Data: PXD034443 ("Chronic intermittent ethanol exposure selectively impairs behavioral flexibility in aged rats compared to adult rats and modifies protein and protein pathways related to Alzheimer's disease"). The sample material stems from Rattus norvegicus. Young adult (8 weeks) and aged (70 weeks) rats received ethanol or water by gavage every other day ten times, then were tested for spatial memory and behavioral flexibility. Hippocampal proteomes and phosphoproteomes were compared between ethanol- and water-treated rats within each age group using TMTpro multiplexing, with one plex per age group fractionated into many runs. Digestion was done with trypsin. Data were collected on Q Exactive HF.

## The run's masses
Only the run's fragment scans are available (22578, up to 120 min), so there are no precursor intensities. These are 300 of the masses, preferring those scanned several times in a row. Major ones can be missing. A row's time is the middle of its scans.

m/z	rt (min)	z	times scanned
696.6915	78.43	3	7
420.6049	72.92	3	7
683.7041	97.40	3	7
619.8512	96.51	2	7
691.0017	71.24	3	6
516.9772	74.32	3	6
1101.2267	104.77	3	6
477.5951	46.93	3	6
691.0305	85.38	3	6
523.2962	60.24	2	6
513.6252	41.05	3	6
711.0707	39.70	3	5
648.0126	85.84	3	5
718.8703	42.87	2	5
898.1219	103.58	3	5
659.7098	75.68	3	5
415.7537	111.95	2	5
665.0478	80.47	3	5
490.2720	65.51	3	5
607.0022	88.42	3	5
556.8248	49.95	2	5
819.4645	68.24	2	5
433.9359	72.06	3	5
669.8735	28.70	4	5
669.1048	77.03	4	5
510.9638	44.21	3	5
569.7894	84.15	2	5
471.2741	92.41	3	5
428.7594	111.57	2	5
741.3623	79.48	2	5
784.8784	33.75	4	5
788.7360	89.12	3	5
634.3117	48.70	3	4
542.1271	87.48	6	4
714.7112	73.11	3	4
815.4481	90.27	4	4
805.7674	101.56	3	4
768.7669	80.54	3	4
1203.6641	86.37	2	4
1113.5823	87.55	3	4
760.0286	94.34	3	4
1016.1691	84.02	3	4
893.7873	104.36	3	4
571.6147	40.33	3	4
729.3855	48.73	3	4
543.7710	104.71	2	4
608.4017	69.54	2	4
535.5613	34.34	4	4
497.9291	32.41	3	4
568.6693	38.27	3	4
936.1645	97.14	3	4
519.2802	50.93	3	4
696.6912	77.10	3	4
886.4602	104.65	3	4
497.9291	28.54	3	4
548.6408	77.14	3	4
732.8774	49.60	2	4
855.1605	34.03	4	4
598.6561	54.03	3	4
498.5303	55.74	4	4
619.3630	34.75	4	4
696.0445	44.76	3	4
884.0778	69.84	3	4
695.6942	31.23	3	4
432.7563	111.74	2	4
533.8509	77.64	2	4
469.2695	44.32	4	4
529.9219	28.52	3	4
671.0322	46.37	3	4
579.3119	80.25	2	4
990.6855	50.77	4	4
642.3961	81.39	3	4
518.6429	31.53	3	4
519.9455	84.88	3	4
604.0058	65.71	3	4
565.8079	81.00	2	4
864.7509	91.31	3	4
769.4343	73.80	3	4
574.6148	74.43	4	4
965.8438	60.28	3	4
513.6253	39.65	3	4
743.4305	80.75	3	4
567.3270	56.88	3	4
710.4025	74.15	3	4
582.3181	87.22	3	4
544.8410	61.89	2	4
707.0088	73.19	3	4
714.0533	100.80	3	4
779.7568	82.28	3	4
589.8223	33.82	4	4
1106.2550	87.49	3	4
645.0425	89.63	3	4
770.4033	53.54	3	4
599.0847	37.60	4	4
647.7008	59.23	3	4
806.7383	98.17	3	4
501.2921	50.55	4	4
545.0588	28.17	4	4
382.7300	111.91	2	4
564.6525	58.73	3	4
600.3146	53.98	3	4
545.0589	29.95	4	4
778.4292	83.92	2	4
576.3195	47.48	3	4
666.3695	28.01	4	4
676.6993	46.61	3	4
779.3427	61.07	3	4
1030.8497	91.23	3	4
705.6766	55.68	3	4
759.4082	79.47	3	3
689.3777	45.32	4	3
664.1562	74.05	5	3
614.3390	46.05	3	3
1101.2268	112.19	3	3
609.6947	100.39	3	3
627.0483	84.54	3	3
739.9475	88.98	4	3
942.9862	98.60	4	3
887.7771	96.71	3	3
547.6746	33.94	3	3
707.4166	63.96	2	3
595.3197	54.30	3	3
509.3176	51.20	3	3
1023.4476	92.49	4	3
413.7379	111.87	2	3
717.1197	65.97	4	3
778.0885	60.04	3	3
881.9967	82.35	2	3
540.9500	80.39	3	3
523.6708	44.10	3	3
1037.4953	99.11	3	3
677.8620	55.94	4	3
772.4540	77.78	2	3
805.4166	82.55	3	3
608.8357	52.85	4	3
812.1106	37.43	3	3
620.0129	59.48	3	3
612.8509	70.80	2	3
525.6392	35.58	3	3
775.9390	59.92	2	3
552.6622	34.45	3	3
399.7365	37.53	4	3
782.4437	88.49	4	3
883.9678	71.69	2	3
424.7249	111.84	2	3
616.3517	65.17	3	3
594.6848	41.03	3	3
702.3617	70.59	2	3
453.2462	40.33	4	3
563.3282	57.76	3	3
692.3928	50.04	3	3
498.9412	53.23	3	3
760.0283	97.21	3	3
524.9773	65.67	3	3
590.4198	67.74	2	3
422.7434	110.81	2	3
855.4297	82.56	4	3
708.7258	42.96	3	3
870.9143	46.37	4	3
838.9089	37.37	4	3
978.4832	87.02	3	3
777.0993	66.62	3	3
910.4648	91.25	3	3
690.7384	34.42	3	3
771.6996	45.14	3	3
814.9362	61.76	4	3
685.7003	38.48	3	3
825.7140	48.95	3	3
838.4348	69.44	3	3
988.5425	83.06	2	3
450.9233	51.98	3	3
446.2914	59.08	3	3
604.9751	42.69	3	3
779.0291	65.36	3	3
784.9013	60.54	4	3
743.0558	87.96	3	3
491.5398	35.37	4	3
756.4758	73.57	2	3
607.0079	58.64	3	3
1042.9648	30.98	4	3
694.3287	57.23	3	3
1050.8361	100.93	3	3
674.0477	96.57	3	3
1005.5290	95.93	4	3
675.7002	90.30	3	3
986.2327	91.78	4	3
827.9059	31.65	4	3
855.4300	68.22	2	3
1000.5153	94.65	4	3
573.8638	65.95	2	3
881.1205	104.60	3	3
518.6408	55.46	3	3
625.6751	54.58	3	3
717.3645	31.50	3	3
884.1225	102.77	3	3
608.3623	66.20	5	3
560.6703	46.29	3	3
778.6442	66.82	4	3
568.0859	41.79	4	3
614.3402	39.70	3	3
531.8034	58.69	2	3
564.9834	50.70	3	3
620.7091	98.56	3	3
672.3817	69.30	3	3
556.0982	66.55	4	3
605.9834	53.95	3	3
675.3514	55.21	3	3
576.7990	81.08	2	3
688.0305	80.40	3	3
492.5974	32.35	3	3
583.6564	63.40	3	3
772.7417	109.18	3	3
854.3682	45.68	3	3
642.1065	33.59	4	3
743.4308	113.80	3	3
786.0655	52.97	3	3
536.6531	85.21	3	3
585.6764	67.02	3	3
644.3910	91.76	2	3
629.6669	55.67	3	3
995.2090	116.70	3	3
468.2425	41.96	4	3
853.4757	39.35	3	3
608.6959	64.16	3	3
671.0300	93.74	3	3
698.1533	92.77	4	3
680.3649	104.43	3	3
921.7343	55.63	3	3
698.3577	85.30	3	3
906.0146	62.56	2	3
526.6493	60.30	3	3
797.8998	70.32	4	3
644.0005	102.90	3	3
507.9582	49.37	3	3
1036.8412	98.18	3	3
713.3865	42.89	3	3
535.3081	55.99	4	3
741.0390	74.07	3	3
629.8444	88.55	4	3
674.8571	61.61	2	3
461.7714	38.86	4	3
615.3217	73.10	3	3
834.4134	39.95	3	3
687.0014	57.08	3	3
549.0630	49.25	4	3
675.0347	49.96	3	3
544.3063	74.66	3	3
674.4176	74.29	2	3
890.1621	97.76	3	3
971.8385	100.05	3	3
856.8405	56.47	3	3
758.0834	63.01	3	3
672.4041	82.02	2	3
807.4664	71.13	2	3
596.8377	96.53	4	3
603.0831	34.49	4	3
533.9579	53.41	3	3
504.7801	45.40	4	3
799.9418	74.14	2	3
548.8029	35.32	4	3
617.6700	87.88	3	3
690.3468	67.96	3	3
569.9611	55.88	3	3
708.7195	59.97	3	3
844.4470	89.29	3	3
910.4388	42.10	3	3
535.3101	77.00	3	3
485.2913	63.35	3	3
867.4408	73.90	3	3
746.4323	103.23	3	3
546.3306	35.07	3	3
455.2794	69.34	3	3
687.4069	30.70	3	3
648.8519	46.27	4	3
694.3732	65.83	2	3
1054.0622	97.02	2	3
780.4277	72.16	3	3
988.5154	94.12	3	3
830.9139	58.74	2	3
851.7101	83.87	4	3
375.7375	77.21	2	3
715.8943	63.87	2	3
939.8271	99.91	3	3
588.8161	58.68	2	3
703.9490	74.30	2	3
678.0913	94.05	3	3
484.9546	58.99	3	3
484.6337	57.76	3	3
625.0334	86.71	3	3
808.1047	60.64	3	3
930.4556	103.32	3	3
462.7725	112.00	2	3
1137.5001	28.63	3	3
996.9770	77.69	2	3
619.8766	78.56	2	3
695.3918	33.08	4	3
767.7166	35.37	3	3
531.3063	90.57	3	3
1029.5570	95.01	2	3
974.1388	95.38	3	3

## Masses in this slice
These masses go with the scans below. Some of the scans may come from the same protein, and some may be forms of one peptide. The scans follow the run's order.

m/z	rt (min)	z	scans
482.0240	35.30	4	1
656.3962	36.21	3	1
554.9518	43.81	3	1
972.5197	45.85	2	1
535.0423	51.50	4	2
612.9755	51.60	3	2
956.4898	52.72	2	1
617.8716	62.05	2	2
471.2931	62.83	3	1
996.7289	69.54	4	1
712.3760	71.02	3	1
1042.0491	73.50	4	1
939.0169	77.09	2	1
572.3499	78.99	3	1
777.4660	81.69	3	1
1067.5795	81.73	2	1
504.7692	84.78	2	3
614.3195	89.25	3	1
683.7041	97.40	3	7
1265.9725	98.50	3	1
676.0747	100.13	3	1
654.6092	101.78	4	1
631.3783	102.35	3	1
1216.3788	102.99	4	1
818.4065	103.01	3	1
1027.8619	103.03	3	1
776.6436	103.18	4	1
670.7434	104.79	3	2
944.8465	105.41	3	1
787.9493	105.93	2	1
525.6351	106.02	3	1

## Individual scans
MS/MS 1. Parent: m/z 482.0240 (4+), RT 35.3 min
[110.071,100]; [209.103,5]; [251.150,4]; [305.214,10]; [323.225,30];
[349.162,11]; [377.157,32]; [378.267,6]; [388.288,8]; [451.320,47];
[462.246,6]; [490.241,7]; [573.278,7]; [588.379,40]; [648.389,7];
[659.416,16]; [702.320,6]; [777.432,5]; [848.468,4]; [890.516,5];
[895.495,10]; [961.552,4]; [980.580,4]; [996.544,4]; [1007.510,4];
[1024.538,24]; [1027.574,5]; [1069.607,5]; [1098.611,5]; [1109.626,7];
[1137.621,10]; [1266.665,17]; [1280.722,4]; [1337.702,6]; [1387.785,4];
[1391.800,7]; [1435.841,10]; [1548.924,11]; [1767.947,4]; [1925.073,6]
Fragment assignments:
451.320 y1 +K(tmtpro)
588.379 y2 +H
659.416 y3 +A
895.495 b5
1024.538 b6 +E
1137.621 b7 +L
1266.665 b8 +E
1337.702 b9 +A
1007.510 b6-17
996.544 a6
1109.626 a7
1925.073 precursor
209.103 internal AH
251.150 internal HL
110.071 immonium H
305.214 tag ion
First choice: (tmtpro)-Q(-nh3)QHLTELEAHK(tmtpro)
P(correct): 35%
Could also be: (tmtpro)-QQ(-nh3)HLTELEAHK(tmtpro) [35%]
Localization is not certain.
Protein: Coronin-7 (Coro7, O35828), if the peptide is right

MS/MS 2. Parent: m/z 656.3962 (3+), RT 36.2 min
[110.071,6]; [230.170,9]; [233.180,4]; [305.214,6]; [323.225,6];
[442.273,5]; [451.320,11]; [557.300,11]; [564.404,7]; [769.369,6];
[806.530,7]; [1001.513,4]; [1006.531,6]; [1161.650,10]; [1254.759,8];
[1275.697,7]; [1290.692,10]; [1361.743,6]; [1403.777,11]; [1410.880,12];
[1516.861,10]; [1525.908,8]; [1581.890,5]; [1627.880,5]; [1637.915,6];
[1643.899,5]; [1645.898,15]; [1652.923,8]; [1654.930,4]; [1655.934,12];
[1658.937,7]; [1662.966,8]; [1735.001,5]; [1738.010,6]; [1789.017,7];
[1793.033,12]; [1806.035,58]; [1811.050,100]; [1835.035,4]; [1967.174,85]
Fragment assignments:
451.320 y1 +K(tmtpro)
564.404 y2 +I
806.530 y4 +EI
1410.880 y7 +GK(tmtpro)D
1525.908 y8 +D
442.273 b1 +(tmtpro)-H
557.300 b2 +D
1161.650 b5 +GK(tmtpro)D
1290.692 b6 +E
1403.777 b7 +I
1516.861 b8 +I
1967.174 precursor
110.071 immonium H
305.214 tag ion
First choice: (tmtpro)-HDGK(tmtpro)DEIIK(tmtpro)
P(correct): 99%
Protein: a variant or close relative of Cytoplasmic FMR1-interacting protein (Cyfip2, A0A0G2JT63)

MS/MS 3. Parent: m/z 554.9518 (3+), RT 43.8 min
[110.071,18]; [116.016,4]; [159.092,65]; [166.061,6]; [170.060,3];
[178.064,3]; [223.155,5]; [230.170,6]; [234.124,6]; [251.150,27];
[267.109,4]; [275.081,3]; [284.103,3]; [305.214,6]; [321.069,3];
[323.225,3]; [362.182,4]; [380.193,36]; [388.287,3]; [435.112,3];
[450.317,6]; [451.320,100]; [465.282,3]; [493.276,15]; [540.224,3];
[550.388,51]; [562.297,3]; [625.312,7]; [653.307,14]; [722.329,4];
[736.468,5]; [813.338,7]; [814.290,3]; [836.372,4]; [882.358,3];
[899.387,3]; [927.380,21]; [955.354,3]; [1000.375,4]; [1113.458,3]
Fragment assignments:
451.320 y1 +K(tmtpro)
550.388 y2 +V
736.468 y3 +W
251.150 b2 +LH
380.193 b3 +E
493.276 b4 +I
653.307 b5 +C(cam)
813.338 b6 +C(cam)
927.380 b7 +N
1113.458 b8 +W
362.182 b3-18
223.155 a2
465.282 a4
625.312 a5
899.387 a7
267.109 internal HE
275.081 internal C(cam)N
321.069 internal C(cam)C(cam)
435.112 internal C(cam)C(cam)N
540.224 internal HEIC(cam)
110.071 immonium H
159.092 immonium W
305.214 tag ion
First choice: LHEIC(cam)C(cam)NWVK(tmtpro)
P(correct): 99%
Protein: Protein phosphatase 1E (Ppm1e, Q80Z30)

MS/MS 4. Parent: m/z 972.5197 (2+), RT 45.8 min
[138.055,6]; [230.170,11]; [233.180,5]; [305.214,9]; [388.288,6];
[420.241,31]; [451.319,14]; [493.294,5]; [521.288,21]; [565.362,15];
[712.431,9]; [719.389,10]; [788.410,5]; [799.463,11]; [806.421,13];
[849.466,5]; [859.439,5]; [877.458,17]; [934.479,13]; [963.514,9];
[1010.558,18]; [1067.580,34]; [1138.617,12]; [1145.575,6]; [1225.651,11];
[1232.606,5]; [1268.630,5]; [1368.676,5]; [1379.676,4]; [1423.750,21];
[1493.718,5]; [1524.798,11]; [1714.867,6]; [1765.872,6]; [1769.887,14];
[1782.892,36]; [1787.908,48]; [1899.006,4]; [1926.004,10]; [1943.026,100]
Fragment assignments:
451.319 y1 +K(tmtpro)
565.362 y2 +N
712.431 y3 +F
799.463 y4 +S
1010.558 y6 +PN
1067.580 y7 +G
1138.617 y8 +A
1225.651 y9 +S
1423.750 y11 +PT
1524.798 y12 +T
420.241 b1 +(tmtpro)-D
521.288 b2 +T
719.389 b4 +PT
806.421 b5 +S
877.458 b6 +A
934.479 b7 +G
1145.575 b9 +PN
1232.606 b10 +S
1379.676 b11 +F
1493.718 b12 +N
788.410 b5-18
493.294 a2
849.466 a6
963.514 precursor-18(2+)
305.214 tag ion
First choice: (tmtpro)-DTPTSAGPNSFNK(tmtpro)
P(correct): 99%
Protein: PEST proteolytic signal-containing nuclear protein (Pcnp, Q7TP40)

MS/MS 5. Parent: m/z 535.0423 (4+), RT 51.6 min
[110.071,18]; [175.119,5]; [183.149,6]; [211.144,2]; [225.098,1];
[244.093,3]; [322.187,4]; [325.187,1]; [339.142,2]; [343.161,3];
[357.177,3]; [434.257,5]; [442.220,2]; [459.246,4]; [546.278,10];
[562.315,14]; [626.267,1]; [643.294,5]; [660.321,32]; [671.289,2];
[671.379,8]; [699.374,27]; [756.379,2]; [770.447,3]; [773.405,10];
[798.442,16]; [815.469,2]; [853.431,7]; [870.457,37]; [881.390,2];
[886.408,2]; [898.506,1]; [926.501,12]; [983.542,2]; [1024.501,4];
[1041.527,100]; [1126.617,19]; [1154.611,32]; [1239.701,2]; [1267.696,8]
Fragment assignments:
175.119 y1 +R
322.187 y2 +F
459.246 y3 +H
546.278 y4 +S
660.321 y5 +N
773.405 y6 +I
870.457 y7 +P
983.542 y8 +I
434.257 b1 +(tmtpro)-E
562.315 b2 +Q
699.374 b3 +H
798.442 b4 +V
926.501 b5 +Q
1041.527 b6 +D
1154.611 b7 +I
1267.696 b8 +I
442.220 y3-17
643.294 y5-17
756.379 y6-17
853.431 y7-17
1024.501 b6-17
671.379 a3
770.447 a4
898.506 a5
1126.617 a7
1239.701 a8
183.149 internal IP-28
211.144 internal IP
225.098 internal SH
244.093 internal QD
325.187 internal PIN
339.142 internal NSH
343.161 internal VQD
357.177 internal QDI
110.071 immonium H
First choice: (tmtpro)-EQHVQDIIPINSHFR
P(correct): 99%
Protein: Inositol polyphosphate 5-phosphatase OCRL (Ocrl, D3ZGS3)

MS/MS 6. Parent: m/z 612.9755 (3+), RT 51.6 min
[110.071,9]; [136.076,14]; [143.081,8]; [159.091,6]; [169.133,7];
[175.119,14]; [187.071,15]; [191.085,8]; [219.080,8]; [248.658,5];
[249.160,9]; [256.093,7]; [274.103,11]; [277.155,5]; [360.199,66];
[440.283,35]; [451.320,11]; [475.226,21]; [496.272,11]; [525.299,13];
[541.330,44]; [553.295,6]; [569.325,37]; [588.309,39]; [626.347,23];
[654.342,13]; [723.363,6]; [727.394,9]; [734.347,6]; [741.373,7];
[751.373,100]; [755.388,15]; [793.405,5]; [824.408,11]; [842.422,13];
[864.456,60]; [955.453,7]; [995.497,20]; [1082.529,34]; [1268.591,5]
Fragment assignments:
175.119 y1 +R
360.199 y3 +GQ
475.226 y4 +D
588.309 y5 +L
751.373 y6 +Y
864.456 y7 +L
995.497 y8 +M
1082.529 y9 +S
1268.591 y11 +GE
569.325 b2 +(tmtpro)-TY
626.347 b3 +G
755.388 b4 +E
842.422 b5 +S
734.347 y6-17
824.408 b5-18
955.453 b6-18
541.330 a2
727.394 a4
187.071 internal GE
191.085 internal SM-28
219.080 internal SM
249.160 internal LY-28
256.093 internal GES-18
274.103 internal GES
277.155 internal LY
136.076 immonium Y
First choice: (tmtpro)-TYGESMLYLDGQR
P(correct): 99%
Protein: Acyl-CoA thioesterase 9 (Acot9, F7ETS0)

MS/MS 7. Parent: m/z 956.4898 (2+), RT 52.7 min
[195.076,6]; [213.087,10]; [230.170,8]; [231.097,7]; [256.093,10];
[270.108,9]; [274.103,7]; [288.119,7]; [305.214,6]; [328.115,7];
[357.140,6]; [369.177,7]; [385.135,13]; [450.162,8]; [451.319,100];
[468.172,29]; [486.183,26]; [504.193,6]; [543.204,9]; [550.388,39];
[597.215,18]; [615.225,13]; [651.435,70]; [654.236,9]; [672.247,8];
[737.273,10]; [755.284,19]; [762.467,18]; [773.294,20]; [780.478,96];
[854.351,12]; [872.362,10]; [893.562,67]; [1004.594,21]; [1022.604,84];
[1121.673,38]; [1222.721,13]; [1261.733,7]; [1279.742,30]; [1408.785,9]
Fragment assignments:
451.319 y1 +K(tmtpro)
550.388 y2 +V
651.435 y3 +T
780.478 y4 +E
893.562 y5 +I
1022.604 y6 +E
1121.673 y7 +V
1222.721 y8 +T
1279.742 y9 +G
1408.785 y10 +E
231.097 b2 +ET
504.193 b5 +DGT
762.467 y4-18
1004.594 y6-18
1261.733 y9-18
213.087 b2-18
328.115 b3-18
385.135 b4-18
486.183 b5-18
615.225 b6-18
672.247 b7-18
773.294 b8-18
872.362 b9-18
256.093 internal TDG-18
270.108 internal GTE-18
274.103 internal TDG
288.119 internal GTE
305.214 tag ion
First choice: ETDGTEGTVEIETVK(tmtpro)
P(correct): 99%
Protein: Protein phosphatase 1E (Ppm1e, Q80Z30)

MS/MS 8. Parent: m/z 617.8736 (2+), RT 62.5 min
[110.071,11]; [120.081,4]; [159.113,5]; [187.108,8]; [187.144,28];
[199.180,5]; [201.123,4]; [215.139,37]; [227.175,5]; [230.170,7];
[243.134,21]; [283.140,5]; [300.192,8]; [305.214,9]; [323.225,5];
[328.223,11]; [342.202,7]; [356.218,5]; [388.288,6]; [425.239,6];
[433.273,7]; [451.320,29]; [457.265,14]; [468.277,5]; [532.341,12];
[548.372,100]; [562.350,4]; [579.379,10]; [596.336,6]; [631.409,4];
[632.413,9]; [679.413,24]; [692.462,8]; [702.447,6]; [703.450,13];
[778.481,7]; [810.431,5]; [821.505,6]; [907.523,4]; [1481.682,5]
Fragment assignments:
451.320 y1 +K(tmtpro)
548.372 y2 +P
679.413 y3 +M
778.481 y4 +V
907.523 y5 +E
215.139 b2 +TL
328.223 b3 +I
457.265 b4 +E
187.144 a2
199.180 internal LI-28
227.175 internal LI
243.134 internal IE
342.202 internal IEV
356.218 internal LIE
305.214 tag ion
First choice: TLIEVMPK(tmtpro)
P(correct): 99%
Protein: Cytoplasmic FMR1-interacting protein (Cyfip2, A0A0G2JT63)

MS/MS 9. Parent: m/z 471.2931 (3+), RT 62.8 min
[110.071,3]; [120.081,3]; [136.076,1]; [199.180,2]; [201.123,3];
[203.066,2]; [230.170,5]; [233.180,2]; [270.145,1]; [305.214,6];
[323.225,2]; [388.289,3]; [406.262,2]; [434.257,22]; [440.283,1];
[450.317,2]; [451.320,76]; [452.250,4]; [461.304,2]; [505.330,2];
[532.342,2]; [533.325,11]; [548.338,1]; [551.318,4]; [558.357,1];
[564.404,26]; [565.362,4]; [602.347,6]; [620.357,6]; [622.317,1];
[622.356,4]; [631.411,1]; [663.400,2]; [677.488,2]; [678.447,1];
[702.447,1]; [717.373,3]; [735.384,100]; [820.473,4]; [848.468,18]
Fragment assignments:
451.320 y1 +K(tmtpro)
564.404 y2 +I
677.488 y3 +L
434.257 b1 +(tmtpro)-E
533.325 b2 +V
620.357 b3 +S
735.384 b4 +D
848.468 b5 +L
602.347 b3-18
717.373 b4-18
406.262 a1
505.330 a2
820.473 a5
203.066 internal SD
305.214 tag ion
First choice: (tmtpro)-EVSDLIK(tmtpro)
P(correct): 99%
Protein: Nucleoporin 205 (Nup205, A0A8I5ZJ67)

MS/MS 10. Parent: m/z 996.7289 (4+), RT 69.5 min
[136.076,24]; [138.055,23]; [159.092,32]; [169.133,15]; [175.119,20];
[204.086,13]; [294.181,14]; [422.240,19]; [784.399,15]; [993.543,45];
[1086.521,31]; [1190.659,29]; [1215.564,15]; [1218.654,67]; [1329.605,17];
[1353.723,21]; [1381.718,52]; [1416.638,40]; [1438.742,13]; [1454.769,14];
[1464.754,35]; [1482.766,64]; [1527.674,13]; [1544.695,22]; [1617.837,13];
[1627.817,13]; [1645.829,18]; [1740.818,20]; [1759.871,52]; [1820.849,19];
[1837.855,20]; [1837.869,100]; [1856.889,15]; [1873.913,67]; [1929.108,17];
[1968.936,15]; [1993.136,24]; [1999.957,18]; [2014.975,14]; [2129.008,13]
Fragment assignments:
175.119 y1 +R
784.399 y6
1086.521 y9 +TSN
1215.564 y10 +E
1329.605 y11 +N
1416.638 y12 +S
1544.695 y13 +Q
1740.818 y15 +PV
1837.869 y16 +P
993.543 b6
1218.654 b8 +PQ
1381.718 b9 +Y
1482.766 b10 +T
1645.829 b11 +Y
1759.871 b12 +N
1873.913 b13 +N
1527.674 y13-17
1820.849 y16-17
1464.754 b10-18
1627.817 b11-18
1856.889 b13-17
2129.008 b15-18
1190.659 a8
1353.723 a9
1454.769 a10
1617.837 a11
294.181 internal PPV
422.240 internal PPVQ
136.076 immonium Y
159.092 immonium W
First choice: (tmtpro)-RPYTGNPQYTYNNWSPPVQSNETSNGYFLER
P(correct): 99%
Protein: ubiquitinyl hydrolase 1 (Usp9x, A0A0G2K2C7)

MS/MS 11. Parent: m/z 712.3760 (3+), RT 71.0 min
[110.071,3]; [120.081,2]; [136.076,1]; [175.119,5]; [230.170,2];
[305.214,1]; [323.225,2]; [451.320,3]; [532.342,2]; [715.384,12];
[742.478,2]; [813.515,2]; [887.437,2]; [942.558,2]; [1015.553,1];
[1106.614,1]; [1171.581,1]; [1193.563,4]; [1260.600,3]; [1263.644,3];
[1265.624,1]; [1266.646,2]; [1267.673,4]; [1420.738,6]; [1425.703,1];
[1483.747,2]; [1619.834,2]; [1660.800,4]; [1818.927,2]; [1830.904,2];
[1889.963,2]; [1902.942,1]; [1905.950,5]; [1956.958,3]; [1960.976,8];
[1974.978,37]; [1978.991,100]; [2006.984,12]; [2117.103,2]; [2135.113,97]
Fragment assignments:
175.119 y1 +R
715.384 y9
887.437 y11 +GD
1171.581 y15
1660.800 y20
532.342 b3 +(tmtpro)-GLG
742.478 b5 +PL
813.515 b6 +A
1106.614 b9 +E(na)AA
1420.738 b13
1619.834 b16 +GAA
1818.927 b19 +AAG
1889.963 b20 +A
2135.113 precursor
305.214 tag ion
First choice: (tmtpro)-GLGPLAEAAAAGDGAAAAGAAR with a sodium ion in place of a proton (+21.982 Da); the site is not settled
P(correct): 90%
Protein: Striatin (Strn, P70483)

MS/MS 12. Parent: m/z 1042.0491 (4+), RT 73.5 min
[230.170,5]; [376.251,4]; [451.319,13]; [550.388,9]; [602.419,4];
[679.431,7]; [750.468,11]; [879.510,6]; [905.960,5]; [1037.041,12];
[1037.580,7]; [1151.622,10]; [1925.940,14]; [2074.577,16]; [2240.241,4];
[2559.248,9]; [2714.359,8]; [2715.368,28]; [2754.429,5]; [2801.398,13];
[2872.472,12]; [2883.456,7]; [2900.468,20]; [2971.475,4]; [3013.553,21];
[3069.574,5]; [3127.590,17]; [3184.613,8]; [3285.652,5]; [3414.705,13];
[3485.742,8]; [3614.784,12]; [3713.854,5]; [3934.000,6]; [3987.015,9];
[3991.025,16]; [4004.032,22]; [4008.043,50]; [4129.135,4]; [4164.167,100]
Fragment assignments:
451.319 y1 +K(tmtpro)
550.388 y2 +V
679.431 y3 +E
750.468 y4 +A
879.510 y5 +E
1037.580 y7 +GT
1151.622 y8 +N
2240.241 y15
376.251 b1 +(tmtpro)-A
602.419 b3 +LL
905.960 b14(2+)
1925.940 b15 +D
2715.368 b19
2883.456 b21-18
First choice: (tmtpro)-ALLGFSSDVTDREDDK(tmtpro)NQDSVINGTEAEVK(tmtpro)
P(correct): 90%
Protein: Striatin (Strn, P70483)

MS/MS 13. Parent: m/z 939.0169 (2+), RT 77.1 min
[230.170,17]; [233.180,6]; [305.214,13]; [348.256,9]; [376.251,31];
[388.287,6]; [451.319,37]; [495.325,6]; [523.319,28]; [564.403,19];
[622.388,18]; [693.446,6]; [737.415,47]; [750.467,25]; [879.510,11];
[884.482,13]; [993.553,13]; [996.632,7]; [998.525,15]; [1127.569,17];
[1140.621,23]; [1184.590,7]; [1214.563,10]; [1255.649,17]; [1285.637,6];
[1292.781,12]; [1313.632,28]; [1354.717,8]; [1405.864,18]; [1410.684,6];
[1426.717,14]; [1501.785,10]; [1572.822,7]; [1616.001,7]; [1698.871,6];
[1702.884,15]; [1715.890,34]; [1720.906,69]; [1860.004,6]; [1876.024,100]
Fragment assignments:
451.319 y1 +K(tmtpro)
564.403 y2 +I
693.446 y3 +E
750.467 y4 +G
879.510 y5 +E
993.553 y6 +N
1140.621 y7 +F
1255.649 y8 +D
1354.717 y9 +V
1501.785 y10 +F
376.251 b1 +(tmtpro)-A
523.319 b2 +F
622.388 b3 +V
737.415 b4 +D
884.482 b5 +F
998.525 b6 +N
1127.569 b7 +E
1184.590 b8 +G
1313.632 b9 +E
1426.717 b10 +I
348.256 a1
495.325 a2
1285.637 a9
305.214 tag ion
First choice: (tmtpro)-AFVDFNEGEIK(tmtpro)
P(correct): 99%
Protein: Inositol polyphosphate 5-phosphatase OCRL (Ocrl, D3ZGS3)

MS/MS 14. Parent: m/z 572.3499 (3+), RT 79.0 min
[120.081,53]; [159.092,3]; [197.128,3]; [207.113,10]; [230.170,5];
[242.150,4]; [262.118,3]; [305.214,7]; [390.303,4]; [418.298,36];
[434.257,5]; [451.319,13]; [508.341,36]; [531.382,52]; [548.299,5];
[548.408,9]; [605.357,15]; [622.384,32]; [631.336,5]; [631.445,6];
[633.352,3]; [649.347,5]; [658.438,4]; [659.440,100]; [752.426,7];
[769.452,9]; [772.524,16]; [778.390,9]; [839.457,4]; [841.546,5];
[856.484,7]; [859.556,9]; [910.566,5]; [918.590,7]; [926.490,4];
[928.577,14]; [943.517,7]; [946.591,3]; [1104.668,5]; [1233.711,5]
Fragment assignments:
451.319 y1 +K(tmtpro)
508.341 y2 +G
622.384 y3 +N
769.452 y4 +F
856.484 y5 +S
943.517 y6 +S
418.298 b1 +(tmtpro)-L
531.382 b2 +L
659.440 b3 +Q
772.524 b4 +I
859.556 b5 +S
946.591 b6 +S
605.357 y3-17
752.426 y4-17
839.457 y5-17
926.490 y6-17
841.546 b5-18
928.577 b6-18
390.303 a1
631.445 a3
918.590 a6
242.150 internal LQ
262.118 internal FN
120.081 immonium F
305.214 tag ion
First choice: (tmtpro)-LLQISSFNGK(tmtpro)
P(correct): 99%
Protein: ubiquitinyl hydrolase 1 (Usp9x, A0A0G2K2C7)

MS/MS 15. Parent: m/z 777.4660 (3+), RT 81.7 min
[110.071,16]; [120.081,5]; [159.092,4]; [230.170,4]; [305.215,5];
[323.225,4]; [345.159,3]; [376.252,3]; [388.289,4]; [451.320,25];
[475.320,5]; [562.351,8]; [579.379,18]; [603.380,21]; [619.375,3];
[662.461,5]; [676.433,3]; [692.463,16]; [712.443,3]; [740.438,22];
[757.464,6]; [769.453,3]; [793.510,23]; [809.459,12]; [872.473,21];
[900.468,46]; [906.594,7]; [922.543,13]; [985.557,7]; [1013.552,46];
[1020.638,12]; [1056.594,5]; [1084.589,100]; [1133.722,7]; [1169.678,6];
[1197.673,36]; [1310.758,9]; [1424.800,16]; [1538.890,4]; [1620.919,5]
Fragment assignments:
451.320 y1 +K(tmtpro)
579.379 y2 +Q
692.463 y3 +L
793.510 y4 +T
906.594 y5 +L
1020.638 y6 +N
1133.722 y7 +L
376.252 b1 +(tmtpro)-A
475.320 b2 +V
603.380 b3 +Q
740.438 b4 +H
900.468 b5 +C(cam)
1013.552 b6 +L
1084.589 b7 +A
1197.673 b8 +L
1310.758 b9 +L
1424.800 b10 +N
769.453 b11(2+) +L
562.351 y2-17
1620.919 b12-18
712.443 a4
872.473 a5
985.557 a6
1056.594 a7
1169.678 a8
345.159 internal C(cam)LA
110.071 immonium H
305.215 tag ion
First choice: (tmtpro)-AVQHC(cam)LALLNLTLQK(tmtpro)
P(correct): 99%
Protein: Nucleoporin 205 (Nup205, A0A8I5ZJ67)

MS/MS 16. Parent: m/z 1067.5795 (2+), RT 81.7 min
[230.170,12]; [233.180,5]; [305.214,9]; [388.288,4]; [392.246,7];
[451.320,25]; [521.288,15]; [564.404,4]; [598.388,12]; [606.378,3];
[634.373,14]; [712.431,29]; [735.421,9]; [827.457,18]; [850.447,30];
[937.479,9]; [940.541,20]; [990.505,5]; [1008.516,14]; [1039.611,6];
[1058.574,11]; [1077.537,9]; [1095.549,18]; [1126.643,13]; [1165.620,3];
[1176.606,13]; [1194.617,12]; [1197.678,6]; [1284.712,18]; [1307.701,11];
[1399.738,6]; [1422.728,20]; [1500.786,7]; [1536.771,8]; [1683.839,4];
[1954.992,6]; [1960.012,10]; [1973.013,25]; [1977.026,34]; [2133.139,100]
Fragment assignments:
451.320 y1 +K(tmtpro)
598.388 y2 +F
712.431 y3 +N
827.457 y4 +D
940.541 y5 +L
1039.611 y6 +V
1126.643 y7 +S
1197.678 y8 +A
1284.712 y9 +S
1399.738 y10 +D
1500.786 y11 +T
392.246 b1 +(tmtpro)-S
521.288 b2 +E
634.373 b3 +L
735.421 b4 +T
850.447 b5 +D
937.479 b6 +S
1008.516 b7 +A
1095.549 b8 +S
1194.617 b9 +V
1307.701 b10 +L
1422.728 b11 +D
1536.771 b12 +N
1683.839 b13 +F
990.505 b7-18
1077.537 b8-18
1176.606 b9-18
606.378 a3
1058.574 precursor-18(2+)
305.214 tag ion
First choice: (tmtpro)-SELTDSASVLDNFK(tmtpro)
P(correct): 99%
Protein: Striatin (Strn, P70483)

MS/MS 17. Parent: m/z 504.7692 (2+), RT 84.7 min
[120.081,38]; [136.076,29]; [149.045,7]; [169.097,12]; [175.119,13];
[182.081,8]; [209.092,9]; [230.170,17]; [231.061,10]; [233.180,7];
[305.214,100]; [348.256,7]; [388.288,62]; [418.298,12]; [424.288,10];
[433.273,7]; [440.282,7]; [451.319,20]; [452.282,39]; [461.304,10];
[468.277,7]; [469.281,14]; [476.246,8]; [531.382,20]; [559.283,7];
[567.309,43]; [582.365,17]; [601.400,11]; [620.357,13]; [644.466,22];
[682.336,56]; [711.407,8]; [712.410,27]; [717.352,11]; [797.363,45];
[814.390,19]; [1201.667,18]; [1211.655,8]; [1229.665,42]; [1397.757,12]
Fragment assignments: no assignments
First choice: no peptide assigned

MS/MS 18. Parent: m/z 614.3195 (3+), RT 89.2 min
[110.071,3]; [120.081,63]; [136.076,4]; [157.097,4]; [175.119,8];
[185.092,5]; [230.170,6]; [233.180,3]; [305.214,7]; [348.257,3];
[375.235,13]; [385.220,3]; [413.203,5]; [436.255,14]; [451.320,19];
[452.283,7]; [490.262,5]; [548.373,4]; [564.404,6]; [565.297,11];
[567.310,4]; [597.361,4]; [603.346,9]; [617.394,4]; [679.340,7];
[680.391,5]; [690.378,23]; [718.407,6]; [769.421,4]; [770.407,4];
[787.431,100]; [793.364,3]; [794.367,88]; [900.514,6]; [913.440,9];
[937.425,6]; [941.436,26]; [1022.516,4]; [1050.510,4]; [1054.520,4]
Fragment assignments:
175.119 y1 +R
375.235 y3 +LS
490.262 y4 +D
603.346 y5 +L
690.378 y6 +S
787.431 y7 +P
900.514 y8 +L
436.255 b1 +(tmtpro)-M
565.297 b2 +E
679.340 b3 +N
794.367 b4 +D
941.436 b5 +F
1054.520 b6 +L
769.421 y7-18
770.407 y7-17
913.440 a5
157.097 internal PS-28
185.092 internal PS
413.203 internal PSLD
120.081 immonium F
305.214 tag ion
First choice: (tmtpro)-MENDFLPSLDLSR
P(correct): 99%
Protein: Inositol polyphosphate 5-phosphatase OCRL (Ocrl, D3ZGS3)

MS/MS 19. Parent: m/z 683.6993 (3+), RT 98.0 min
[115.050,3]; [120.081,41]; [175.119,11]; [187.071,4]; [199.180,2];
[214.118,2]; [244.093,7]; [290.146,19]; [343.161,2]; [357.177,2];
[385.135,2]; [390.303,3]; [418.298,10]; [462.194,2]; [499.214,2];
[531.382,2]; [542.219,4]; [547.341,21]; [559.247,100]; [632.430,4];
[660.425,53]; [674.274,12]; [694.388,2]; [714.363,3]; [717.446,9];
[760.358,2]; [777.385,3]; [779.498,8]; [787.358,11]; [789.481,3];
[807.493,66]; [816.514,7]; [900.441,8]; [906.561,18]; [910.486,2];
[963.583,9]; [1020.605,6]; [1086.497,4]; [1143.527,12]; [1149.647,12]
Fragment assignments:
175.119 y1 +R
290.146 y2 +D
462.194 y4 +GD
559.247 y5 +P
674.274 y6 +D
787.358 y7 +I
900.441 y8 +L
1086.497 y10 +GE
1143.527 y11 +G
418.298 b1 +(tmtpro)-I
547.341 b2 +E
660.425 b3 +L
807.493 b4 +F
906.561 b5 +V
963.583 b6 +G
1020.605 b7 +G
1149.647 b8 +E
542.219 y5-17
789.481 b4-18
390.303 a1
632.430 a3
779.498 a4
115.050 internal GG
187.071 internal GE
214.118 internal VGG
244.093 internal GGE
343.161 internal VGGE
357.177 internal GGEL
385.135 internal DPGD
120.081 immonium F
First choice: (tmtpro)-IELFVGGELIDPGDDR
P(correct): 99%
Protein: ubiquitinyl hydrolase 1 (Usp9x, A0A0G2K2C7)

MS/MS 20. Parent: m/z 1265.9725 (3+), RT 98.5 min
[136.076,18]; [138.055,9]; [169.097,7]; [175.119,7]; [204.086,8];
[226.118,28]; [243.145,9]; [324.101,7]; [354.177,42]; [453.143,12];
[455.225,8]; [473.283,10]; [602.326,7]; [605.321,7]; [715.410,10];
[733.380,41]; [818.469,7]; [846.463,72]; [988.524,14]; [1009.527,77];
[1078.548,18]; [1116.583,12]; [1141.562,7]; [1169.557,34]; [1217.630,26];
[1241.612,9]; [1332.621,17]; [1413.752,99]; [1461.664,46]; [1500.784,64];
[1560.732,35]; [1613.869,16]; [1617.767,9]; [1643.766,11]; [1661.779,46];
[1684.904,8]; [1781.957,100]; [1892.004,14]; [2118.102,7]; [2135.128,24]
Fragment assignments:
175.119 y1 +R
473.283 y4 +NAL
602.326 y5 +E
715.410 y6 +L
988.524 y8 +C(cam)I
1116.583 y9 +Q
1217.630 y10 +T
1413.752 y12 +PV
1500.784 y13 +S
1613.869 y14 +L
1684.904 y15 +A
1781.957 y16 +P
2135.128 y19 +PQQ
605.321 b3 +(tmtpro)-GEN
733.380 b4 +Q
846.463 b5 +L
1009.527 b6 +Y
1169.557 b7 +C(cam)
1332.621 b8 +Y
1461.664 b9 +E
1560.732 b10 +V
1661.779 b11 +T
1892.004 y17-18
2118.102 y19-17
1643.766 b11-18
818.469 a5
1141.562 a7
169.097 internal PA
226.118 internal PQ
324.101 internal YC(cam)
354.177 internal PQQ
453.143 internal C(cam)YE
455.225 internal TPQQ
136.076 immonium Y
First choice: (tmtpro)-GENQLYC(cam)YEVTPQQPALSPVTQC(cam)ILENALR
P(correct): 99%
Protein: Coronin-7 (Coro7, O35828)

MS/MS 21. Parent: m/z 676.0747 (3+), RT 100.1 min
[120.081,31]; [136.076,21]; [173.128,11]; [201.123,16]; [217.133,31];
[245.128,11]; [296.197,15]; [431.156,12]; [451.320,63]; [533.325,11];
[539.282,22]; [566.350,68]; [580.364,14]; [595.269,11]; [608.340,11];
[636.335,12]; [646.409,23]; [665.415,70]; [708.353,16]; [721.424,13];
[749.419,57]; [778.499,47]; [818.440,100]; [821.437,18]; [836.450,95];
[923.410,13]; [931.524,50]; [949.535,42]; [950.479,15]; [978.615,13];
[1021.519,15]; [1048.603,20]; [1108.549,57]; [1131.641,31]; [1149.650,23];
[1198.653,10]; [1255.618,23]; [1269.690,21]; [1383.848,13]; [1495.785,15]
Fragment assignments:
451.320 y1 +K(tmtpro)
566.350 y2 +D
665.415 y3 +V
778.499 y4 +L
978.615 y6 +TV
539.282 b2 +(tmtpro)-M(ox)S
636.335 b3 +P
749.419 b4 +L
836.450 b5 +S
949.535 b6 +I
1048.603 b7 +V
1149.650 b8 +T
818.440 b5-18
931.524 b6-18
1131.641 b8-18
608.340 a3
721.424 a4
173.128 internal LS-28
201.123 internal LS
First choice: (tmtpro)-M(ox)SPLSIVTVLVDK(tmtpro)
P(correct): 99%
Protein: Acyl-CoA thioesterase 9 (Acot9, F7ETS0)

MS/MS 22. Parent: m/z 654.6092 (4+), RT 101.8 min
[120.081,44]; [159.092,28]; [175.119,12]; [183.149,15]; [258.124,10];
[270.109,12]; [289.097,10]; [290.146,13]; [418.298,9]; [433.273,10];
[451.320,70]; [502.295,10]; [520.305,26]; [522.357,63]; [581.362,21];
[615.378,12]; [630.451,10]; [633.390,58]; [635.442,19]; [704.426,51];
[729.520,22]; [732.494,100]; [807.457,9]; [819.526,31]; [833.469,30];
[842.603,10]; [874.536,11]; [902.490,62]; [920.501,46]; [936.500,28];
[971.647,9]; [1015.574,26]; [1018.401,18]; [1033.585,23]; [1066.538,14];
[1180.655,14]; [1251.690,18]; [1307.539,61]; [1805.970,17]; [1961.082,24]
Fragment assignments:
451.320 y1 +K(tmtpro)
522.357 y2 +A
635.442 y3 +L
732.494 y4 +P
819.526 y5 +S
433.273 b1 +(tmtpro)-Q
520.305 b2 +S
633.390 b3 +L
704.426 b4 +A
833.469 b5 +E
920.501 b6 +S
1033.585 b7 +L
1180.655 b8 +F
1251.690 b9 +A
502.295 b2-18
615.378 b3-18
902.490 b6-18
1015.574 b7-18
258.124 internal AW
289.097 internal C(cam)Q
120.081 immonium F
159.092 immonium W
First choice: (tmtpro)-QSLAESLFAWAC(cam)QSPLAK(tmtpro)
P(correct): 99%
Protein: Nucleoporin 205 (Nup205, A0A8I5ZJ67)

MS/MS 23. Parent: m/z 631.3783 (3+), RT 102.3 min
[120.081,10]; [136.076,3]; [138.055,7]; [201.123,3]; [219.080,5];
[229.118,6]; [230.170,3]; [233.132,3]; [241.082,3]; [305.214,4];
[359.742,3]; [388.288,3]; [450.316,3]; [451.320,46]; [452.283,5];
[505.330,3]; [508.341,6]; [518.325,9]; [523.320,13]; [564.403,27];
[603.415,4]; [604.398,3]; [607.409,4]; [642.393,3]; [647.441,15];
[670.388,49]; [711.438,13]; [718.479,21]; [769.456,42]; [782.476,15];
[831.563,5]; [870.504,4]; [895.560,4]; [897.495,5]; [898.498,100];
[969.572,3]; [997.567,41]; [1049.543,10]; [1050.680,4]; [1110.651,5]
Fragment assignments:
451.320 y1 +K(tmtpro)
564.403 y2 +I
711.438 y3 +M(ox)
782.476 y4 +A
895.560 y5 +I
452.283 b1 +(tmtpro)-F
523.320 b2 +A
670.388 b3 +F
769.456 b4 +V
898.498 b5 +E
997.567 b6 +V
1110.651 b7 +I
647.441 y3-64
718.479 y4-64
831.563 y5-64
642.393 a3
870.504 a5
969.572 a6
201.123 internal VE-28
219.080 internal AM(ox)
229.118 internal VE
120.081 immonium F
305.214 tag ion
First choice: (tmtpro)-FAFVEVIAM(ox)IK(tmtpro)
P(correct): 99%
Protein: Cytoplasmic FMR1-interacting protein (Cyfip2, A0A0G2JT63)

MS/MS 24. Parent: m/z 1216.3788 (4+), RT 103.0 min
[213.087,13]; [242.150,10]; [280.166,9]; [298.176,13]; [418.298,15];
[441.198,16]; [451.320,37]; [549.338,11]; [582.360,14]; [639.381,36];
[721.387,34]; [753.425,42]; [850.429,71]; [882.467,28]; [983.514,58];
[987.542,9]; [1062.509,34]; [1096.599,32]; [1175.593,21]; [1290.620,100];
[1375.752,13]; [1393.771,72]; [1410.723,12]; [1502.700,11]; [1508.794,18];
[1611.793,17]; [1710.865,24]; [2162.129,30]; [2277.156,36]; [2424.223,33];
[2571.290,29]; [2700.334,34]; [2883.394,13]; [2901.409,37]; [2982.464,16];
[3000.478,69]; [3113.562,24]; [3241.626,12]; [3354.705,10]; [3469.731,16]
Fragment assignments:
451.320 y1 +K(tmtpro)
582.360 y2 +M
639.381 y3 +G
753.425 y4 +N
882.467 y5 +E
983.514 y6 +T
1096.599 y7 +L
1393.771 y10 +PSL
1508.794 y11 +D
418.298 b1 +(tmtpro)-L
549.338 b2 +M
721.387 b4 +GD
850.429 b5 +E
1062.509 b7 +PD
1175.593 b8 +L
1290.620 b9 +D
1502.700 b11 +PD
2162.129 b14 +INK(tmtpro)
2277.156 b15 +D
2424.223 b16 +F
2571.290 b17 +F
2700.334 b18 +E
2901.409 b20 +SN
3000.478 b21 +V
3113.562 b22 +L
3241.626 b23 +Q
3354.705 b24 +L
3469.731 b25 +D
1375.752 y10-18
2883.394 b20-18
2982.464 b21-18
213.087 internal PD
242.150 internal LQ
280.166 internal PSL-18
298.176 internal PSL
441.198 internal PDLD
987.542 internal PDINK(tmtpro)D
First choice: (tmtpro)-LMGDEPDLDPDINK(tmtpro)DFFESNVLQLDPSLLTENGMK(tmtpro)
P(correct): 99%
Protein: ubiquitinyl hydrolase 1 (Usp9x, A0A0G2K2C7)

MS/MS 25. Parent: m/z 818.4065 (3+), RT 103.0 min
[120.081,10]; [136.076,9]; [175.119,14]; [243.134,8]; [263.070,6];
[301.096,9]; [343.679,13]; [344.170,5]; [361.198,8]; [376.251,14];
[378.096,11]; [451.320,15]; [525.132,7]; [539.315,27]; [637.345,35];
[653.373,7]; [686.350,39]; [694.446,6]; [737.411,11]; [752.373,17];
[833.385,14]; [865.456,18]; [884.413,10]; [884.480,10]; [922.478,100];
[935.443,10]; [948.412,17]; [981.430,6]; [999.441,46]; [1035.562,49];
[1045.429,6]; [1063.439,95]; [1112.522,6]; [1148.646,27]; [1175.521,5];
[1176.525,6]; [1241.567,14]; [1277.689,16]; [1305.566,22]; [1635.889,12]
Fragment assignments:
175.119 y1 +R
361.198 y2 +W
637.345 y4 +YL
752.373 y5 +D
865.456 y6 +L
922.478 y7 +G
1035.562 y8 +I
1148.646 y9 +L
1277.689 y10 +E
376.251 b1 +(tmtpro)-A
539.315 b2 +Y
686.350 b3 +M(ox)
833.385 b4 +M(ox)
948.412 b5 +D
1063.439 b6 +D
1176.525 b7 +L
1305.566 b8 +E
344.170 y2-17
884.413 b5-64
999.441 b6-64
1045.429 b6-18
1112.522 b7-64
1241.567 b8-64
243.134 internal LE
263.070 internal M(ox)D
378.096 internal M(ox)DD
525.132 internal M(ox)M(ox)DD
136.076 immonium Y
First choice: (tmtpro)-AYM(ox)M(ox)DDLELIGLDYLWR
P(correct): 99%
Protein: ubiquitinyl hydrolase 1 (Usp9x, A0A0G2K2C7)

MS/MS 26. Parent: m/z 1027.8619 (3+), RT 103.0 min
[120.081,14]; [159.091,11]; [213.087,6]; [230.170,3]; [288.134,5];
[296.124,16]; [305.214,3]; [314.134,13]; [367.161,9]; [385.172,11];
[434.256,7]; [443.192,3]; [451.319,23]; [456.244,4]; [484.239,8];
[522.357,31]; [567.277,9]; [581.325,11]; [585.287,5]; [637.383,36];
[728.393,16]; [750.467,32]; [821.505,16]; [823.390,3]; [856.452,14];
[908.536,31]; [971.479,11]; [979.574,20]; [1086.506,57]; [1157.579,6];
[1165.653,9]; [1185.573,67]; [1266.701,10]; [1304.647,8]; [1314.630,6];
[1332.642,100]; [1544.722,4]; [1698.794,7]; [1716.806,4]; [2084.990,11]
Fragment assignments:
451.319 y1 +K(tmtpro)
522.357 y2 +A
637.383 y3 +D
750.467 y4 +L
821.505 y5 +A
908.536 y6 +S
979.574 y7 +A
1165.653 y8 +W
1266.701 y9 +T
434.256 b1 +(tmtpro)-E
581.325 b2 +F
728.393 b3 +F
856.452 b4 +Q
971.479 b5 +D
1086.506 b6 +D
1185.573 b7 +V
1332.642 b8 +F
1544.722 b10 +PD
1716.806 b12 +TA
1314.630 b8-18
1698.794 b12-18
2084.990 b15-18
1157.579 a7
1304.647 a8
213.087 internal PD
288.134 internal TW
296.124 internal PDT-18
314.134 internal PDT
385.172 internal PDTA
484.239 internal PDTAV
585.287 internal PDTAVT
120.081 immonium F
159.091 immonium W
305.214 tag ion
First choice: (tmtpro)-EFFQDDVFPDTAVTWASALDAK(tmtpro)
P(correct): 99%
Protein: Coronin-7 (Coro7, O35828)

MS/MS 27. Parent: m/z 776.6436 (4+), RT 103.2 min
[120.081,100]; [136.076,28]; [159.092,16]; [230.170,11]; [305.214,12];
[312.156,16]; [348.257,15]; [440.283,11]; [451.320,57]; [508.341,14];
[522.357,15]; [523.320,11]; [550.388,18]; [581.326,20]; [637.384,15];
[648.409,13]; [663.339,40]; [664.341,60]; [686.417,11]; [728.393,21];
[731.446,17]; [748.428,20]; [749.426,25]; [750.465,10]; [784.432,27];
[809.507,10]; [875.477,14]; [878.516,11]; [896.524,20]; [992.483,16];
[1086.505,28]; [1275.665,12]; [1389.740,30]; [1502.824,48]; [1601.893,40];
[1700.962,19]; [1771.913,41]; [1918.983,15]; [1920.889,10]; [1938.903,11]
Fragment assignments:
451.320 y1 +K(tmtpro)
522.357 y2 +A
637.384 y3 +D
750.465 y4 +L
1771.913 y14
1918.983 y15 +F
581.326 b2 +(tmtpro)-EF
728.393 b3 +F
1086.505 b6 +QDD
1938.903 b14
1920.889 b14-18
120.081 immonium F
159.092 immonium W
305.214 tag ion
First choice: (tmtpro)-EFFQDDVFPDTAVTWASALDAK(tmtpro) and a sodium ion in place of a proton (+21.982 Da), position not fixed by the fragments
P(correct): 40%
Protein: Coronin-7 (Coro7, O35828), if the peptide is right

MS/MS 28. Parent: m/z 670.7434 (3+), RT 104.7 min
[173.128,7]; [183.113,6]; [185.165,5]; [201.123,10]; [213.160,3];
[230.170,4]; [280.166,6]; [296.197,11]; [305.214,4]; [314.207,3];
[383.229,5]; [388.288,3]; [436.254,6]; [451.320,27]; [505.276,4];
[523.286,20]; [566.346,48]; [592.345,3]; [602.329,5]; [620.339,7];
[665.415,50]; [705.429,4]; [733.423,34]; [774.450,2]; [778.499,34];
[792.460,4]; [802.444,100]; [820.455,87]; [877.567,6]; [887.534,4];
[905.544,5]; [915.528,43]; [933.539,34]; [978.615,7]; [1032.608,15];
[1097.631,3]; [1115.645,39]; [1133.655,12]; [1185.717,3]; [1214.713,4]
Against scan 21, this peptide measures about 15.99 Da lighter. Shared peaks include that scan's y1, y2, y3, y4 and y6. Moved by the same mass: scan 21's b2 to 523.286, b3 to 620.339, b4 to 733.423, b5 to 820.455, b6 to 933.539.
Fragment assignments:
451.320 y1 +K(tmtpro)
566.346 y2 +D
665.415 y3 +V
778.499 y4 +L
877.567 y5 +V
978.615 y6 +T
436.254 b1 +(tmtpro)-M
523.286 b2 +S
620.339 b3 +P
733.423 b4 +L
820.455 b5 +S
933.539 b6 +I
1032.608 b7 +V
1133.655 b8 +T
505.276 b2-18
602.329 b3-18
802.444 b5-18
915.528 b6-18
1115.645 b8-18
1214.713 b9-18
592.345 a3
705.429 a4
792.460 a5
905.544 a6
173.128 internal LS-28
183.113 internal LS-18
185.165 internal IV-28
201.123 internal LS
213.160 internal IV
296.197 internal LSI-18
314.207 internal LSI
305.214 tag ion
First choice: (tmtpro)-MSPLSIVTVLVDK(tmtpro)
P(correct): 99%
Protein: Acyl-CoA thioesterase 9 (Acot9, F7ETS0)

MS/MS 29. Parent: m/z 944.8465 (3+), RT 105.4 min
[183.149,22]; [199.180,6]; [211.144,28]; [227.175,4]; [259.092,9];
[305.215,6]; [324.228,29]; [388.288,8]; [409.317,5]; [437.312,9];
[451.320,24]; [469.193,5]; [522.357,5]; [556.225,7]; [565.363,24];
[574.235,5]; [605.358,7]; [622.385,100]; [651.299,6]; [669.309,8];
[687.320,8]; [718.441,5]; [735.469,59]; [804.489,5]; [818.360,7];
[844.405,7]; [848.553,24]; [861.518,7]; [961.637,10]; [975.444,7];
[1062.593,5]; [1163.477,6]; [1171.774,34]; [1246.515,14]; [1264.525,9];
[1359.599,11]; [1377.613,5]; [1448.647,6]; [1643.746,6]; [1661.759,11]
Fragment assignments:
451.320 y1 +K(tmtpro)
565.363 y2 +N
622.385 y3 +G
735.469 y4 +L
848.553 y5 +I
961.637 y6 +L
1171.774 y8 +PI
259.092 b2 +EE
574.235 b5 +LDS
687.320 b6 +L
818.360 b7 +M
1163.477 b10 +TDE
1264.525 b11 +T
1377.613 b12 +I
1448.647 b13 +A
1661.759 b15 +NV
605.358 y3-17
718.441 y4-17
469.193 b4-18
556.225 b5-18
669.309 b6-18
1246.515 b11-18
1359.599 b12-18
1643.746 b15-18
183.149 internal PI-28
199.180 internal IL-28
211.144 internal PI
227.175 internal IL
324.228 internal PIL
437.312 internal PILI
305.215 tag ion
First choice: EELDSLMTDETIANVPILILGNK(tmtpro)
P(correct): 99%
Protein: Small COPII coat GTPase SAR1B (Sar1b, Q5HZY2)

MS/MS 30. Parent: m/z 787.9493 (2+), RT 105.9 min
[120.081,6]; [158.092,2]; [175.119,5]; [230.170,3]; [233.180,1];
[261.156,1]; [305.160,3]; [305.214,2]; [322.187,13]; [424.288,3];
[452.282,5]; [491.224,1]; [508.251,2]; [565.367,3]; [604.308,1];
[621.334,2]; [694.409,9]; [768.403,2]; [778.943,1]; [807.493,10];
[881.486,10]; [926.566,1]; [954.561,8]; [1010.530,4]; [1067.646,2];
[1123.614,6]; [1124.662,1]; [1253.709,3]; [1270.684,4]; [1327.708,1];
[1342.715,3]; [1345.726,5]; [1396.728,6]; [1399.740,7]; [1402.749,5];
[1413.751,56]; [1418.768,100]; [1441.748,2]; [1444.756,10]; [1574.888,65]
Fragment assignments:
175.119 y1 +R
322.187 y2 +F
508.251 y4 +GE
621.334 y5 +L
768.403 y6 +F
881.486 y7 +L
1010.530 y8 +E
1123.614 y9 +L
452.282 b1 +(tmtpro)-F
565.367 b2 +L
694.409 b3 +E
807.493 b4 +L
954.561 b5 +F
1067.646 b6 +L
1124.662 b7 +G
1253.709 b8 +E
158.092 y1-17
305.160 y2-17
491.224 y4-17
604.308 y5-17
424.288 a1
926.566 a5
778.943 precursor-18(2+)
1574.888 precursor
120.081 immonium F
305.214 tag ion
First choice: (tmtpro)-FLELFLGEFR
P(correct): 99%
Protein: Protein phosphatase 1E (Ppm1e, Q80Z30)

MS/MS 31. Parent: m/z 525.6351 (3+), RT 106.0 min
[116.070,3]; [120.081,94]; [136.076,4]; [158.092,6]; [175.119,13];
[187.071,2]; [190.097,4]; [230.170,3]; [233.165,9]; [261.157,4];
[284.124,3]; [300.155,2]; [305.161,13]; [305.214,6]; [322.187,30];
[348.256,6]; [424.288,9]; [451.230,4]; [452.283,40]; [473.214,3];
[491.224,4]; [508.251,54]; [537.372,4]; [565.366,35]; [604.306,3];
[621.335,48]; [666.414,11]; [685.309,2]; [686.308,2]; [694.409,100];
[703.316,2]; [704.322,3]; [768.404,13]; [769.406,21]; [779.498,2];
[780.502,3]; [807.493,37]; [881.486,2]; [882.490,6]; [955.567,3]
Same neutral mass as scan 30, at another charge and at about the same time. Shared peaks include scan 30's b3, b4, y1, y2, y4, y5, y6 and y7.
Fragment assignments:
175.119 y1 +R
322.187 y2 +F
451.230 y3 +E
508.251 y4 +G
621.335 y5 +L
768.404 y6 +F
881.486 y7 +L
452.283 b1 +(tmtpro)-F
565.366 b2 +L
694.409 b3 +E
807.493 b4 +L
158.092 y1-17
305.161 y2-17
491.224 y4-17
604.306 y5-17
424.288 a1
537.372 a2
666.414 a3
779.498 a4
187.071 internal GE
233.165 internal LF-28
261.157 internal LF
300.155 internal LGE
120.081 immonium F
305.214 tag ion
First choice: (tmtpro)-FLELFLGEFR
P(correct): 99%
Protein: Protein phosphatase 1E (Ppm1e, Q80Z30)

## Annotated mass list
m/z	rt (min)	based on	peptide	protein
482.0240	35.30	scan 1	(tmtpro)-Q(-nh3)QHLTELEAHK(tmtpro) (only a guess)	Coro7, if the peptide is right
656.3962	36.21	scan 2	(tmtpro)-HDGK(tmtpro)DEIIK(tmtpro)	a variant or close relative of Cyfip2
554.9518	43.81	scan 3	LHEIC(cam)C(cam)NWVK(tmtpro)	Ppm1e
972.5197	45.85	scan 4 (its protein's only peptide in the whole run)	(tmtpro)-DTPTSAGPNSFNK(tmtpro)	Pcnp (rests on one peptide)
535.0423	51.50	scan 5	(tmtpro)-EQHVQDIIPINSHFR	Ocrl
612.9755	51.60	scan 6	(tmtpro)-TYGESMLYLDGQR	Acot9
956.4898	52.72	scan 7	ETDGTEGTVEIETVK(tmtpro)	Ppm1e
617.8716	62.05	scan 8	TLIEVMPK(tmtpro)	Cyfip2
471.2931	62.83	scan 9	(tmtpro)-EVSDLIK(tmtpro)	Nup205
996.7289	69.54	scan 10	(tmtpro)-RPYTGNPQYTYNNWSPPVQSNETSNGYFLER	Usp9x
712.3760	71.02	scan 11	(tmtpro)-GLGPLAEAAAAGDGAAAAGAAR + a sodium ion in place of a proton (+21.982 Da) (site open)	Strn
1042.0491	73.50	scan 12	(tmtpro)-ALLGFSSDVTDREDDK(tmtpro)NQDSVINGTEAEVK(tmtpro)	Strn
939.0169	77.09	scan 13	(tmtpro)-AFVDFNEGEIK(tmtpro)	Ocrl
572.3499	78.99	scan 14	(tmtpro)-LLQISSFNGK(tmtpro)	Usp9x
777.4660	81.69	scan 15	(tmtpro)-AVQHC(cam)LALLNLTLQK(tmtpro)	Nup205
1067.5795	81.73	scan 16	(tmtpro)-SELTDSASVLDNFK(tmtpro)	Strn
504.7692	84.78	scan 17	unlabelled	-
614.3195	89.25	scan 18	(tmtpro)-MENDFLPSLDLSR	Ocrl
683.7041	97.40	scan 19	(tmtpro)-IELFVGGELIDPGDDR	Usp9x
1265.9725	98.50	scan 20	(tmtpro)-GENQLYC(cam)YEVTPQQPALSPVTQC(cam)ILENALR	Coro7
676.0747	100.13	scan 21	(tmtpro)-M(ox)SPLSIVTVLVDK(tmtpro)	Acot9
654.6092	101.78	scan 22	(tmtpro)-QSLAESLFAWAC(cam)QSPLAK(tmtpro)	Nup205
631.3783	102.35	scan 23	(tmtpro)-FAFVEVIAM(ox)IK(tmtpro)	Cyfip2
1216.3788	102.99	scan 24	(tmtpro)-LMGDEPDLDPDINK(tmtpro)DFFESNVLQLDPSLLTENGMK(tmtpro)	Usp9x
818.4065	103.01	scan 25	(tmtpro)-AYM(ox)M(ox)DDLELIGLDYLWR	Usp9x
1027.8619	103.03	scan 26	(tmtpro)-EFFQDDVFPDTAVTWASALDAK(tmtpro)	Coro7
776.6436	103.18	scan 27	(tmtpro)-EFFQDDVFPDTAVTWASALDAK(tmtpro) with a sodium ion in place of a proton (+21.982 Da); the site is not settled (only a guess)	Coro7, if the peptide is right
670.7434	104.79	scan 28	(tmtpro)-MSPLSIVTVLVDK(tmtpro)	Acot9
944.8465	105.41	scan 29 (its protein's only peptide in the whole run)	EELDSLMTDETIANVPILILGNK(tmtpro)	Sar1b (rests on one peptide)
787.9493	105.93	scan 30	(tmtpro)-FLELFLGEFR	Ppm1e
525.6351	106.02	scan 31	(tmtpro)-FLELFLGEFR	Ppm1e

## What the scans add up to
- Scans 2, 8 and 23: 3 peptides of Cytoplasmic FMR1-interacting protein (Cyfip2, A0A0G2JT63) or of its close relatives.
- Scans 3, 7, 30 and 31: 3 peptides of Protein phosphatase 1E (Ppm1e, Q80Z30). These scans cover residues 14-23, 183-197 and 206-215 of its 750 residues.
- Scans 5, 13 and 18: 3 peptides of Inositol polyphosphate 5-phosphatase OCRL (Ocrl, D3ZGS3). These scans cover residues 52-66, 463-473 and 558-570 of its 902 residues.
- Scans 6, 21 and 28: 2 peptides of Acyl-CoA thioesterase 9 (Acot9, F7ETS0). These scans cover residues 138-150 and 414-426 of its 445 residues.
- Scans 9, 15 and 22: 3 peptides of Nucleoporin 205 (Nup205, A0A8I5ZJ67). These scans cover residues 257-263, 267-284 and 886-900 of its 2049 residues.
- Scans 10, 14, 19, 24 and 25: 5 peptides of ubiquitinyl hydrolase 1 (Usp9x, A0A0G2K2C7). These scans cover residues 342-351, 709-743, 765-781, 937-952 and 2434-2464 of its 2559 residues.
- Scans 11, 12 and 16: 3 peptides of Striatin (Strn, P70483). These scans cover residues 23-44, 185-214 and 222-235 of its 780 residues.
- Scans 20 and 26: 2 peptides of Coronin-7 (Coro7, O35828). These scans cover residues 281-310 and 818-839 of its 922 residues. Scans 1 and 27 may belong here too.